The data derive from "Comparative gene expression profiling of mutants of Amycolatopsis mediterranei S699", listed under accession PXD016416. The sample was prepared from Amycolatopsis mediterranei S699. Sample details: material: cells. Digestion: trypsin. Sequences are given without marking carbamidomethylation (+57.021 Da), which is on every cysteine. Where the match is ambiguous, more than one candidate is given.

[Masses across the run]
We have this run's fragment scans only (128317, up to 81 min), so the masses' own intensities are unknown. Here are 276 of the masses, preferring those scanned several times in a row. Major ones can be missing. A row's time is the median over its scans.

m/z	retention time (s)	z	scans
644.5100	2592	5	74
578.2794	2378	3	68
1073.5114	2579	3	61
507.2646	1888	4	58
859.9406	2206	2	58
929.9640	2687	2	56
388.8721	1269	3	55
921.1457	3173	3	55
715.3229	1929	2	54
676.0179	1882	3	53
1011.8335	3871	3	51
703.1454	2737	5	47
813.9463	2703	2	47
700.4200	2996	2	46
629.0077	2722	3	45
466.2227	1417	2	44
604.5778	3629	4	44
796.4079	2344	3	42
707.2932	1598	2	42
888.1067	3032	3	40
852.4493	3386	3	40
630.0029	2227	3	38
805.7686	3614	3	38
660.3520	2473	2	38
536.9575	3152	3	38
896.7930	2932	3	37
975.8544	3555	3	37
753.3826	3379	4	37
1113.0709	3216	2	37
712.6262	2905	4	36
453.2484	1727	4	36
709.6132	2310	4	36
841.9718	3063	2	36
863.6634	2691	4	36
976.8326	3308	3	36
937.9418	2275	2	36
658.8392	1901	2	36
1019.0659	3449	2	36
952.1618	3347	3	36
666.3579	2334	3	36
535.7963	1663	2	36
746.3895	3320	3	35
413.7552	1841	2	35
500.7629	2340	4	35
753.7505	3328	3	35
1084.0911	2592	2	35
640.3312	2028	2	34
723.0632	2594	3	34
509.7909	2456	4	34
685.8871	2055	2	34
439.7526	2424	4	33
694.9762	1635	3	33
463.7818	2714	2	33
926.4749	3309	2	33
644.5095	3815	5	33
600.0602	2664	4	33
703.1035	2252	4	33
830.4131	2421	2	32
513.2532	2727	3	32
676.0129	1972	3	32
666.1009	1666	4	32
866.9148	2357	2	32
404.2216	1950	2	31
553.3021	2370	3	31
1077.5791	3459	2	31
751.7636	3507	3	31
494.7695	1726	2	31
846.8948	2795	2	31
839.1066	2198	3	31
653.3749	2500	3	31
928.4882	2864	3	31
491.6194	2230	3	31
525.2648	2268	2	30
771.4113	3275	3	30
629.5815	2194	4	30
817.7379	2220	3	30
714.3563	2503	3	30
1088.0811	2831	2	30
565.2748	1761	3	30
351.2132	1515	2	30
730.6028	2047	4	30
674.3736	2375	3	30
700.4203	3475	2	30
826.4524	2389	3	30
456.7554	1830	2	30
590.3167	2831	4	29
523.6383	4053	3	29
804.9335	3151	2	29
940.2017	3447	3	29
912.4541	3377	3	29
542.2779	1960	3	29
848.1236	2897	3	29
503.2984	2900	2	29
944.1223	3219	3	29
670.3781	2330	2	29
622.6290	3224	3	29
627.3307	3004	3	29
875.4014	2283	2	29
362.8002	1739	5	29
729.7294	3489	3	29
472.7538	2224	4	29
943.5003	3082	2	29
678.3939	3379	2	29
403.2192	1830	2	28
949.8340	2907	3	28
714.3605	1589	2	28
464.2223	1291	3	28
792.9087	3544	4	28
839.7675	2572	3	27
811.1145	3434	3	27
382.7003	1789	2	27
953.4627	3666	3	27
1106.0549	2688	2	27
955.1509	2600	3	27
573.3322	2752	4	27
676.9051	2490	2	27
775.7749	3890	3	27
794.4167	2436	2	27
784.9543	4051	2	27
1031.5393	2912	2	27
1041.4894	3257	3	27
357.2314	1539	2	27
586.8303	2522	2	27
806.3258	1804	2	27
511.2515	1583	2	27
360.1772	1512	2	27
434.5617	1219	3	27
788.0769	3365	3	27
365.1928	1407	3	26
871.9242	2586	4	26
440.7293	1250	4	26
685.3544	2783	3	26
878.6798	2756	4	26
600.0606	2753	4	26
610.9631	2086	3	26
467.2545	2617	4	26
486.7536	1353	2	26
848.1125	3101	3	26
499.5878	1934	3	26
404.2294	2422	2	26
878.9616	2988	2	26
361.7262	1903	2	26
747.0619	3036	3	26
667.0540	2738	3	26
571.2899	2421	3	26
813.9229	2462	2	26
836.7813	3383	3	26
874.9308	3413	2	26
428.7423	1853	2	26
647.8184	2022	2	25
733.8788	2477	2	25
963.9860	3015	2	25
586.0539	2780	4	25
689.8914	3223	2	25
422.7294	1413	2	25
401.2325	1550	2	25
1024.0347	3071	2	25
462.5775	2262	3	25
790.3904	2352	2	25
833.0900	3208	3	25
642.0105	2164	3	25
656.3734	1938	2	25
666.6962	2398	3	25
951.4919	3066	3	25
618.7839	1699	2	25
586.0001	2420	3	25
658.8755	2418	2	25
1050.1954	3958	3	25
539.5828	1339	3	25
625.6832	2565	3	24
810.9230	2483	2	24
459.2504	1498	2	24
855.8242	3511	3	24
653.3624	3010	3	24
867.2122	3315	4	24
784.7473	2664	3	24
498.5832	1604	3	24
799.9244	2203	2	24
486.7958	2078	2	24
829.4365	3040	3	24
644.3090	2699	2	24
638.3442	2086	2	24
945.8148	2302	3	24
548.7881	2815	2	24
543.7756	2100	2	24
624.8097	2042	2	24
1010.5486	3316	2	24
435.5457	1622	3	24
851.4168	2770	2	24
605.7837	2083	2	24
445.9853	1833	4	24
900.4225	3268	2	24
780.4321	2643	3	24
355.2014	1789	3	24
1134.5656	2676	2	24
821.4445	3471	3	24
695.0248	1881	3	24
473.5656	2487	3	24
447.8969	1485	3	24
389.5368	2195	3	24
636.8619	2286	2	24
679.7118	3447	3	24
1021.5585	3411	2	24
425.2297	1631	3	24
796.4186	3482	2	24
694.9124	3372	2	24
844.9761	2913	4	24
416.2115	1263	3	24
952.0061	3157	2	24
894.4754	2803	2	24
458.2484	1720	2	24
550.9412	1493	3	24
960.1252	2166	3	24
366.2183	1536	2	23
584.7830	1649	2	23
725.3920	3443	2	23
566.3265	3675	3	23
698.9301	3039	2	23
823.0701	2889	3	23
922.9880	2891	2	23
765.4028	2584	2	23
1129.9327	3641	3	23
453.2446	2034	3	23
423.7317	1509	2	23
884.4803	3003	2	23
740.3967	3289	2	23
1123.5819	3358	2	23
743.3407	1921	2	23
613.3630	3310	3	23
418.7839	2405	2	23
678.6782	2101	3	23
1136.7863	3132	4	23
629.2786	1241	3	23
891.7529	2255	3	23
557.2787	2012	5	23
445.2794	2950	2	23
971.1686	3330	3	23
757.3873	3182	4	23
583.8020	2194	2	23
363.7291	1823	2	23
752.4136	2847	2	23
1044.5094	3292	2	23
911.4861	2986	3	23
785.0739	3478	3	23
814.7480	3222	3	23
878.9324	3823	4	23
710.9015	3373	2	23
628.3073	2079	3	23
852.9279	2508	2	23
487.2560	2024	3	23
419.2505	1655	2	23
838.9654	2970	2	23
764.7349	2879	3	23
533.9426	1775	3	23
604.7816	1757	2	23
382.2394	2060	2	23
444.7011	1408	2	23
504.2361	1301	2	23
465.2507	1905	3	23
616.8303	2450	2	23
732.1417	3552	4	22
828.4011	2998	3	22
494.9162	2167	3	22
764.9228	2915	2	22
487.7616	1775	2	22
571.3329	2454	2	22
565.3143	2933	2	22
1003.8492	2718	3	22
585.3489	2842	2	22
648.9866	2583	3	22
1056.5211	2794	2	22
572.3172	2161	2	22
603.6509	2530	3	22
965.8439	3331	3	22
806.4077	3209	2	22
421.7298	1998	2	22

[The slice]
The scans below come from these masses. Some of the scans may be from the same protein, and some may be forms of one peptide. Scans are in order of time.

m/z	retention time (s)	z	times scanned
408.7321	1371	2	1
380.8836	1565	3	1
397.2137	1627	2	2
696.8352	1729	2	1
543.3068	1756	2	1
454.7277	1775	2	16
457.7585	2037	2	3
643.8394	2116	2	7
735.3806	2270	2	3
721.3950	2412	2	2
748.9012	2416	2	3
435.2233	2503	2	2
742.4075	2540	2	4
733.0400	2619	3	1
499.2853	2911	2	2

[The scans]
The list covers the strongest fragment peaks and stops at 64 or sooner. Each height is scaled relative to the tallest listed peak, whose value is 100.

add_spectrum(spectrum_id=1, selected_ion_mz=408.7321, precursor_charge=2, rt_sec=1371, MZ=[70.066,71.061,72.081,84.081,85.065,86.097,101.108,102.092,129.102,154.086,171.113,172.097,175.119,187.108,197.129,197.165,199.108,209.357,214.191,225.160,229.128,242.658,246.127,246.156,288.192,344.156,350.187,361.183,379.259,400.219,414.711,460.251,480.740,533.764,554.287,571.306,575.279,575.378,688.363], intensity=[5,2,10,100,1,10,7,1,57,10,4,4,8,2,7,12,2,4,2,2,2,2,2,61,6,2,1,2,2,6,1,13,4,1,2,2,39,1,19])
Annotated peaks:
175.119 y1 +R
246.156 y2 +A
361.183 y3 +D
460.251 y4 +V
575.279 y5 +D
688.363 y6 +I
571.306 b5
229.128 y2-NH3
344.156 y3-NH3
225.160 b2-NH3
554.287 b5-NH3
101.108 a1
214.191 a2
400.219 parent-NH3++
72.081 immonium V
84.081 immonium K-NH3
86.097 immonium L/I
Likeliest peptide: KIDVDAR 0.99

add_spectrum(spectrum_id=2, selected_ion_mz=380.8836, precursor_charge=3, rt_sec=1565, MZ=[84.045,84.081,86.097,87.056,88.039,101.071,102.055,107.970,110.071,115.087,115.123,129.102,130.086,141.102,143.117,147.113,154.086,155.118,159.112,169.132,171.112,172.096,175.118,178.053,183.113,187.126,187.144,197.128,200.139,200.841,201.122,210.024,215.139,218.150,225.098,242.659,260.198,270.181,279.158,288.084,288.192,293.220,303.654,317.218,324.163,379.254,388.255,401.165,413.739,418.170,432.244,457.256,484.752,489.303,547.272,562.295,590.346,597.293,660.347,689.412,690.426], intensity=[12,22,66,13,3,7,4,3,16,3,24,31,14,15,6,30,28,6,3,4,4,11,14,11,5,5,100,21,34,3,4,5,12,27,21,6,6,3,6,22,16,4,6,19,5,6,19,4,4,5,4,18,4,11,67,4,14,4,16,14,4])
Annotated peaks:
147.113 y1 +K
218.150 y2 +A
317.218 y3 +V
159.112 y3++
388.255 y4 +A
489.303 y5 +T
590.346 y6 +T
689.412 y7 +V
413.739 y8++ +H
457.256 y9++ +S
129.102 y1-H2O
130.086 y1-NH3
201.122 y2-NH3
87.056 a1
200.139 a2
84.081 immonium K-NH3
86.097 immonium L/I
110.071 immonium H
Likeliest peptide: NISHVTTAVAK 0.99

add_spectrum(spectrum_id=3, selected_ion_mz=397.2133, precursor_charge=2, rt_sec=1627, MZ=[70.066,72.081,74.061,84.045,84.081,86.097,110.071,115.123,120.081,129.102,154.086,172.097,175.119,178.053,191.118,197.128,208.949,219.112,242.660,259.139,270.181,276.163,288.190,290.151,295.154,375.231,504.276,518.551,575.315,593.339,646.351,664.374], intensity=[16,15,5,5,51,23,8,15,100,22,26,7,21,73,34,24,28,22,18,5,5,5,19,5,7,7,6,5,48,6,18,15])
Annotated peaks:
175.119 y1 +R
276.163 y2 +T
375.231 y3 +V
504.276 y4 +E
575.315 y5 +A
646.351 y6 +A
219.112 b2 +FA
290.151 b3 +A
259.139 y2-NH3
191.118 a2
72.081 immonium V
74.061 immonium T
84.045 immonium E-H2O
120.081 immonium F
Likeliest peptide: FAAEVTR 0.99

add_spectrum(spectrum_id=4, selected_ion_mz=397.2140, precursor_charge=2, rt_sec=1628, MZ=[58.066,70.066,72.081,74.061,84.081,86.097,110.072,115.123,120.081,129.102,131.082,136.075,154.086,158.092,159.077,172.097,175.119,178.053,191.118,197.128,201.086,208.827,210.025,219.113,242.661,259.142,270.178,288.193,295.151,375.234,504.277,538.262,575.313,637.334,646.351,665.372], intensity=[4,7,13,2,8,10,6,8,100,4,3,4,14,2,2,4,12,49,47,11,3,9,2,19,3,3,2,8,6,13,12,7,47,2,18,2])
Same precursor as scan 3 and at about the same time. Shared peaks include that scan's b2, y1, y3, y4, y5 and y6.
Annotated peaks:
175.119 y1 +R
375.234 y3 +VT
504.277 y4 +E
575.313 y5 +A
646.351 y6 +A
219.113 b2 +FA
158.092 y1-NH3
259.142 y2-NH3
191.118 a2
201.086 int(AE)
72.081 immonium V
74.061 immonium T
120.081 immonium F
Likeliest peptide: FAAEVTR 0.99

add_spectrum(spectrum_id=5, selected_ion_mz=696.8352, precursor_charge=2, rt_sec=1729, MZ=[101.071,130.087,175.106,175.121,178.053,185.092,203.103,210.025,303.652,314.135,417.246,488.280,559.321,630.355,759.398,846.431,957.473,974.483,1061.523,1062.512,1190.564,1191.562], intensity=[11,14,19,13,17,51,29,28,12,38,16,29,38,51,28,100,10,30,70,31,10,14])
Annotated peaks:
175.121 y1 +R
417.246 y3 +LE
488.280 y4 +A
559.321 y5 +A
630.355 y6 +A
759.398 y7 +E
846.431 y8 +S
974.483 y9 +Q
1061.523 y10 +S
1190.564 y11 +E
203.103 b2 +TT
957.473 y9-NH3
185.092 b2-H2O
314.135 b3-H2O
175.106 a2
101.071 immonium Q
1191.562 y11 13C
Likeliest peptide: TTESQSEAAALER 0.99

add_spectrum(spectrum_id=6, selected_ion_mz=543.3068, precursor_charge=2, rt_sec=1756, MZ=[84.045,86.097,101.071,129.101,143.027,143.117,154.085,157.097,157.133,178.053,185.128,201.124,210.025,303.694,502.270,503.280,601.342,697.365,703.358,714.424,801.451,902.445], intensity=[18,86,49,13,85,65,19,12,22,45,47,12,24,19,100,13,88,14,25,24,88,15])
Annotated peaks:
502.270 y5
601.342 y6 +V
714.424 y7 +L
801.451 y8 +S
157.097 b2 +VG
129.101 a2
201.124 int(SL)
84.045 immonium Q-NH3
86.097 immonium L/I
101.071 immonium Q
Likeliest peptide: VGQSLVGQAAR 0.99

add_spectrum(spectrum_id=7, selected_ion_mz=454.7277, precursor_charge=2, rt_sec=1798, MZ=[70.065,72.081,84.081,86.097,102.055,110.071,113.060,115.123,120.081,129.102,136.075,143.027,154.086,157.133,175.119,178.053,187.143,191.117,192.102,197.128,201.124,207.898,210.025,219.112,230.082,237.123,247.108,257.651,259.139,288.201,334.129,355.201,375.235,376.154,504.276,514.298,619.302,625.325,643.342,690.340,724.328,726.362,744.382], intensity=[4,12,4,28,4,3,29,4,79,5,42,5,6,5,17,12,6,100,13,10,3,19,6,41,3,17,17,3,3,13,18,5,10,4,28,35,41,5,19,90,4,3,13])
Annotated peaks:
175.119 y1 +R
375.235 y3 +VT
504.276 y4 +E
619.302 y5 +D
690.340 y6 +A
219.112 b2 +AF
259.139 y2-NH3
191.117 a2
201.124 int(VT)
72.081 immonium V
102.055 immonium E
120.081 immonium F
Likeliest peptide: AFADEVTR 0.99

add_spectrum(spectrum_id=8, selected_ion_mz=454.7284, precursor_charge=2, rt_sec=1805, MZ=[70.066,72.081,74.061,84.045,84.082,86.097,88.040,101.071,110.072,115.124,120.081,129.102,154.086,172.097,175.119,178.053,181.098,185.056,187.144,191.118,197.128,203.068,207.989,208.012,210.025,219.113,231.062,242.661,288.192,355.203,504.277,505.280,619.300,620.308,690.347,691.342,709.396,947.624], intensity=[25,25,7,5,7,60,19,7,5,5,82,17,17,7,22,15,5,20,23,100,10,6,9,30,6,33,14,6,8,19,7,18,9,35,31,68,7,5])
Same precursor as scan 7 and at about the same time. Shared peaks include that scan's b2, y1, y4, y5 and y6.
Annotated peaks:
175.119 y1 +R
504.277 y4 +EVT
619.300 y5 +D
690.347 y6 +A
219.113 b2 +AF
191.118 a2
72.081 immonium V
74.061 immonium T
84.045 immonium E-H2O
88.040 immonium D
120.081 immonium F
Likeliest peptide: AFADEVTR 0.98

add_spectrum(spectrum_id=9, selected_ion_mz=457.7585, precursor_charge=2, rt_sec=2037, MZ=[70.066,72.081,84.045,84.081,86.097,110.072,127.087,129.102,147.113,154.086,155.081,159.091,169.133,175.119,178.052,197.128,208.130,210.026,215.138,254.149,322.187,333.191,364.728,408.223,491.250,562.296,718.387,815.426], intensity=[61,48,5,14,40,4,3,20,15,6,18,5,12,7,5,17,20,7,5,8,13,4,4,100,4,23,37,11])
Annotated peaks:
147.113 y1 +K
333.191 y2 +W
562.296 y5 +AGT
718.387 y7 +GV
408.223 y8++ +P
197.128 b2 +VP
254.149 b3 +G
129.102 y1-H2O
169.133 a2
127.087 int(PG-CO)
155.081 int(PG)
70.066 immonium P
72.081 immonium V
84.081 immonium K-NH3
159.091 immonium W
Likeliest peptide: VPGVAGTWK 0.99

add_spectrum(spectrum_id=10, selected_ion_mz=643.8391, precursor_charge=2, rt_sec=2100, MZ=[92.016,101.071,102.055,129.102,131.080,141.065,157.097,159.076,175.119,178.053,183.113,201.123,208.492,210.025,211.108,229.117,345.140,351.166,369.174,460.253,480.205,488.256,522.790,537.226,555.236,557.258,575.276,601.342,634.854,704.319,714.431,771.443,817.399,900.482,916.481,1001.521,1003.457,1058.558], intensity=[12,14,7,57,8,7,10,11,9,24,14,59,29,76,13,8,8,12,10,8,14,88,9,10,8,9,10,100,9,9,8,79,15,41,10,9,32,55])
Annotated peaks:
175.119 y1 +R
488.256 y5
601.342 y6 +L
714.431 y7 +I
771.443 y8 +G
900.482 y9 +E
1001.521 y10 +T
1058.558 y11 +G
229.117 b2 +EV
211.108 b2-H2O
369.174 b4-H2O
555.236 b6-H2O
102.055 a1
201.123 a2
131.080 int(GT-CO)
141.065 int(GT-H2O)
159.076 int(GT)
345.140 int(GTEG)
101.071 immonium Q
Likeliest peptide: EVGTEGILGGQAR 0.99
Apparently also in the isolation window: GVQGEIEDVEGR (2+), giving b2 157.097, y4 460.253, y5 575.276, y6 704.319, y7 817.399

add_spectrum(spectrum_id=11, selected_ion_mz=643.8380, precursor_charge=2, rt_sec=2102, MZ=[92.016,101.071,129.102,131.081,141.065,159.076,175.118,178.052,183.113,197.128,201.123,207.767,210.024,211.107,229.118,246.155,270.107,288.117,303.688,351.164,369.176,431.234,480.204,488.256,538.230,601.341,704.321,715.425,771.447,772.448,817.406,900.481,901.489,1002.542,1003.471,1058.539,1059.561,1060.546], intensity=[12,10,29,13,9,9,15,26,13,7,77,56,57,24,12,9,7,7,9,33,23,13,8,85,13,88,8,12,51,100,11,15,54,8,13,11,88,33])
Same precursor as scan 10 and at about the same time. The peaks in common include that scan's b2, y1, y5, y6, y8, y9 and y11.
Annotated peaks:
175.118 y1 +R
246.155 y2 +A
431.234 y4 +GQ
488.256 y5 +G
601.341 y6 +L
771.447 y8 +GI
900.481 y9 +E
1058.539 y11 +GT
229.118 b2 +EV
211.107 b2-H2O
369.176 b4-H2O
201.123 a2
270.107 int(GTE-H2O)
288.117 int(GTE)
101.071 immonium Q
Likeliest peptide: EVGTEGILGGQAR 0.99

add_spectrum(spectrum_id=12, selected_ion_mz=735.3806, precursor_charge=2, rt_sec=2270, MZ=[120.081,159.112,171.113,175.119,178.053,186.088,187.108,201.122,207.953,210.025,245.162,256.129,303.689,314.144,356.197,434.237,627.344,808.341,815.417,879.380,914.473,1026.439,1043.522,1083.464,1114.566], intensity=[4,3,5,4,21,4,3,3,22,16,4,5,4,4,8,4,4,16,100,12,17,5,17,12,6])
Annotated peaks:
175.119 y1 +R
815.417 y8
914.473 y9 +V
1043.522 y10 +E
1114.566 y11 +A
171.113 b2 +LG
356.197 b4 +GQ
186.088 int(GQ)
314.144 int(GGQA)
Likeliest peptide: LGGQAEVPGAAGTWR 0.90

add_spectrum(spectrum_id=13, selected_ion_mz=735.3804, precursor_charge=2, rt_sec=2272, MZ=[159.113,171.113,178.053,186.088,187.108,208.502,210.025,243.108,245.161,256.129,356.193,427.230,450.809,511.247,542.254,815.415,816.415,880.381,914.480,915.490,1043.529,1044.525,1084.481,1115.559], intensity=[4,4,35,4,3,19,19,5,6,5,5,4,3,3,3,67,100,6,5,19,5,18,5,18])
The same precursor as scan 12 and at about the same time. The peaks in common include that scan's b2, b4, y8, y9 and y10.
Annotated peaks:
815.415 y8
914.480 y9 +V
1043.529 y10 +E
171.113 b2 +LG
356.193 b4 +GQ
427.230 b5 +A
243.108 int(GGQ)
Likeliest peptide: LGGQAEVPGAAGTWR 0.90

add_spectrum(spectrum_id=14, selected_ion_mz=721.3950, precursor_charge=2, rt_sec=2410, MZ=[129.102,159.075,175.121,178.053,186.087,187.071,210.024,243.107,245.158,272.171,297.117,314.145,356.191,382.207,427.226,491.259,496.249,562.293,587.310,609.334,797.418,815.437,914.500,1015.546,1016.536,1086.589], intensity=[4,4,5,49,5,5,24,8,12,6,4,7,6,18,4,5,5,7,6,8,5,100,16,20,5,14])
Annotated peaks:
491.259 y4
562.293 y5 +A
815.437 y8 +PGV
914.500 y9 +V
1015.546 y10 +T
1086.589 y11 +A
356.191 b4
427.226 b5 +A
129.102 y1-H2O
797.418 y8-H2O
609.334 b7-H2O
159.075 int(GT)
186.087 int(GQ)
243.107 int(GGQ)
314.145 int(GGQA)
382.207 int(PGVAG)
Likeliest peptide: LGGQATVPGVAGTWK 0.90

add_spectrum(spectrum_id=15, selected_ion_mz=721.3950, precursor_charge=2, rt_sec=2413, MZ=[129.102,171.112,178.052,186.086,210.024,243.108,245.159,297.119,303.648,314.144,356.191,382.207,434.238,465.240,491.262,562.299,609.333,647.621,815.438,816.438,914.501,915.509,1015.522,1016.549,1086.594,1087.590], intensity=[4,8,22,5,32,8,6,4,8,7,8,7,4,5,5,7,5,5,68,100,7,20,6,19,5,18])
The same precursor as scan 14 and at about the same time. Recurring here: that scan's b4, y4, y5, y8, y9 and y11.
Annotated peaks:
434.238 y3 +TWK
491.262 y4 +G
562.299 y5 +A
815.438 y8 +PGV
914.501 y9 +V
1086.594 y11 +AT
171.112 b2 +LG
356.191 b4 +GQ
129.102 y1-H2O
609.333 b7-H2O
243.108 int(GGQ)
314.144 int(GGQA)
382.207 int(PGVAG)
Likeliest peptide: LGGQATVPGVAGTWK 0.99

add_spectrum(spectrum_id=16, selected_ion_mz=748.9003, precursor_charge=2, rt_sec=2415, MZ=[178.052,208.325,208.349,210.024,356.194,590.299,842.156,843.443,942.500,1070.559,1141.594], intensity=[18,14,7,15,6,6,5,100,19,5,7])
Annotated peaks:
590.299 y5
843.443 y8 +PGV
942.500 y9 +V
1070.559 y10 +Q
1141.594 y11 +A
356.194 b4
Likeliest peptide: LGGQAQVPGVAGTWR 0.90

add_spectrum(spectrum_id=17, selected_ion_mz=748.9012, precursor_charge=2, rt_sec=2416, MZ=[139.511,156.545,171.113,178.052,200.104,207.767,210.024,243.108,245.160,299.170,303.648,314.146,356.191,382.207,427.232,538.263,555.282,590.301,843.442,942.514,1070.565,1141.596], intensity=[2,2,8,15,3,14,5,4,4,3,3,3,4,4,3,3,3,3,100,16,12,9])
The same precursor as scan 16 and at about the same time. The peaks in common include scan 16's b4, y5, y8, y9, y10 and y11.
Annotated peaks:
590.301 y5
843.442 y8 +PGV
942.514 y9 +V
1070.565 y10 +Q
1141.596 y11 +A
171.113 b2 +LG
356.191 b4 +GQ
427.232 b5 +A
555.282 b6 +Q
538.263 b6-NH3
200.104 int(QA)
243.108 int(GGQ)
299.170 int(AQV)
314.146 int(GGQA)
382.207 int(QVPG)
Likeliest peptide: LGGQAQVPGVAGTWR 0.90

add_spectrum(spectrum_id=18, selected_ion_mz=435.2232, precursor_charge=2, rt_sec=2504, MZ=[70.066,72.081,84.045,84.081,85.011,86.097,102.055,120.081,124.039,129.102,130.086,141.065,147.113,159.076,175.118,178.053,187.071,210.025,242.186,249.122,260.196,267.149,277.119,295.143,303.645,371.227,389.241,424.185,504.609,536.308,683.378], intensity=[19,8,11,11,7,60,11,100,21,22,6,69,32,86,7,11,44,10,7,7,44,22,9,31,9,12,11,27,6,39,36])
Annotated peaks:
147.113 y1 +K
260.196 y2 +L
389.241 y3 +E
536.308 y4 +F
683.378 y5 +F
187.071 b2 +GE
129.102 y1-H2O
130.086 y1-NH3
242.186 y2-H2O
371.227 y3-H2O
159.076 a2
249.122 int(EF-CO)
267.149 int(FF-CO)
277.119 int(EF)
295.143 int(FF)
424.185 int(EFF)
84.045 immonium E-H2O
84.081 immonium K-NH3
86.097 immonium L/I
102.055 immonium E
120.081 immonium F
Likeliest peptide: GEFFELK 0.99

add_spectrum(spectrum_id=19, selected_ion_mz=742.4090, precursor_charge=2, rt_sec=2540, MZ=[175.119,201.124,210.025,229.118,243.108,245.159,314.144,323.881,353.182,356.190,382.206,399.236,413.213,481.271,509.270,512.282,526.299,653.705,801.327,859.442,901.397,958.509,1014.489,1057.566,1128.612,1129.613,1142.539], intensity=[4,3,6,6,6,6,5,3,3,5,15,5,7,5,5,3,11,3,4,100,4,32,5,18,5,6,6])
Annotated peaks:
175.119 y1 +R
859.442 y8
958.509 y9 +V
1057.566 y10 +V
1128.612 y11 +A
356.190 b4
526.299 b6 +AV
509.270 b6-NH3
243.108 int(GGQ)
314.144 int(GGQA)
1129.613 y11 13C
Likeliest peptide: LGGQAVVPGVSGTWR 0.90

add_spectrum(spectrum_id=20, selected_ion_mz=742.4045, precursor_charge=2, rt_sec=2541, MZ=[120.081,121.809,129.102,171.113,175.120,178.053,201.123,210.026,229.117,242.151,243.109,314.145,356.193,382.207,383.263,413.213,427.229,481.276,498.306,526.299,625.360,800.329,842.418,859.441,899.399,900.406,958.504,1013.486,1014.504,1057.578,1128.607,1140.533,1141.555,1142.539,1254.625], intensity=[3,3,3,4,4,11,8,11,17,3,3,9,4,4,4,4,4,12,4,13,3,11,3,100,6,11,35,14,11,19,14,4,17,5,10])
Same precursor as scan 19 and at about the same time. Shared peaks include that scan's b4, b6, y1, y8, y9, y10 and y11.
Annotated peaks:
175.120 y1 +R
859.441 y8
958.504 y9 +V
1057.578 y10 +V
1128.607 y11 +A
171.113 b2 +LG
356.193 b4 +GQ
427.229 b5 +A
526.299 b6 +V
625.360 b7 +V
842.418 y8-NH3
498.306 a6
243.109 int(GGQ)
314.145 int(GGQA)
Likeliest peptide: LGGQAVVPGVSGTWR 0.90

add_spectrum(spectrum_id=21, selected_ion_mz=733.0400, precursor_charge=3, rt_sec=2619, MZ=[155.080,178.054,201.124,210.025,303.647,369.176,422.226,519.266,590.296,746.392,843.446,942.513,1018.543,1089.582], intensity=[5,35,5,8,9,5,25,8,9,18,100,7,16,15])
Annotated peaks:
519.266 y4
746.392 y7 +GVA
843.446 y8 +P
422.226 y8++
942.513 y9 +V
369.176 b4-H2O
201.124 a2
155.080 int(PG)
Likeliest peptide: EVGTEGQLGGQAQVPGVAGTWR 0.60; alternatively anything else 0.40

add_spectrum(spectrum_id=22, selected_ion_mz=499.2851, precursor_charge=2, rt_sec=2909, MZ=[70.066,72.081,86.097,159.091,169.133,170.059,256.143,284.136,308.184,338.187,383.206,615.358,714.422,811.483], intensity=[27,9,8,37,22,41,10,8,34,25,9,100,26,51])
Annotated peaks:
615.358 y5
308.184 y5++
714.422 y6 +V
811.483 y7 +P
284.136 b2 +WP
383.206 b3 +V
256.143 a2
70.066 immonium P
72.081 immonium V
159.091 immonium W
Likeliest peptide: WPVPVFPR 0.90

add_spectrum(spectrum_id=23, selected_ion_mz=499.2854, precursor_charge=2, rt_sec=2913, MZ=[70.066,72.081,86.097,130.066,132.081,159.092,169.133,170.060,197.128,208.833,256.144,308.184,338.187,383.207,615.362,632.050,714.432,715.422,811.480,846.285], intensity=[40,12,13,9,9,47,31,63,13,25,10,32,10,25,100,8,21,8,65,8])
Same precursor as scan 22 and at about the same time. The peaks in common include that scan's b3, y5, y5++, y6 and y7.
Annotated peaks:
615.362 y5
308.184 y5++
714.432 y6 +V
811.480 y7 +P
383.207 b3 +WPV
256.144 a2
169.133 int(PV-CO)
197.128 int(PV)
70.066 immonium P
72.081 immonium V
159.092 immonium W
Likeliest peptide: WPVPVFPR 0.90

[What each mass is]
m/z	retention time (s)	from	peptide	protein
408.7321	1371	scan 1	KIDVDAR	Circadian input-output histidine kinase CikA (A0A9R0P368)
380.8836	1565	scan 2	NISHVTTAVAK	Circadian input-output histidine kinase CikA (A0A9R0P368)
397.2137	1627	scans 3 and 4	FAAEVTR	Circadian input-output histidine kinase CikA (A0A9R0P368)
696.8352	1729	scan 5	TTESQSEAAALER	Circadian input-output histidine kinase CikA (A0A9R0P368)
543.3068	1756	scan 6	VGQSLVGQAAR	a variant or close relative of Circadian input-output histidine kinase CikA (A0A9R0P368)
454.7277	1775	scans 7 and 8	AFADEVTR	Circadian input-output histidine kinase CikA (A0A9R0P368)
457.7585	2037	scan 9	VPGVAGTWK	Circadian input-output histidine kinase CikA (A0A9R0P368)
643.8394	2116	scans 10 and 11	EVGTEGILGGQAR	Circadian input-output histidine kinase CikA (A0A9R0P368)
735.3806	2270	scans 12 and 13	LGGQAEVPGAAGTWR	Circadian input-output histidine kinase CikA (A0A9R0P368)
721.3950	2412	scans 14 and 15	LGGQATVPGVAGTWK	Circadian input-output histidine kinase CikA (A0A9R0P368)
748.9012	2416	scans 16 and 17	LGGQAQVPGVAGTWR	Circadian input-output histidine kinase CikA (A0A9R0P368)
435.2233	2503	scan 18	GEFFELK	Circadian input-output histidine kinase CikA (A0A9R0P368)
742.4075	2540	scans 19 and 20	LGGQAVVPGVSGTWR	Circadian input-output histidine kinase CikA (A0A9R0P368)
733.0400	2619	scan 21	EVGTEGQLGGQAQVPGVAGTWR (uncertain)	Circadian input-output histidine kinase CikA (A0A9R0P368), if the peptide is right
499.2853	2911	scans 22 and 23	WPVPVFPR	DUF2716 domain-containing protein (A0A9R0U5H6)

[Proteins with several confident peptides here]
- Scans 1, 2, 3, 4, 5, 6, 7, 8, 9, 10, 11, 12, 13, 14, 15, 16, 17, 18, 19 and 20: 13 peptides of Circadian input-output histidine kinase CikA (RAM_34820, A0A9R0P368) or of its close relatives. Scan 21 may belong here too.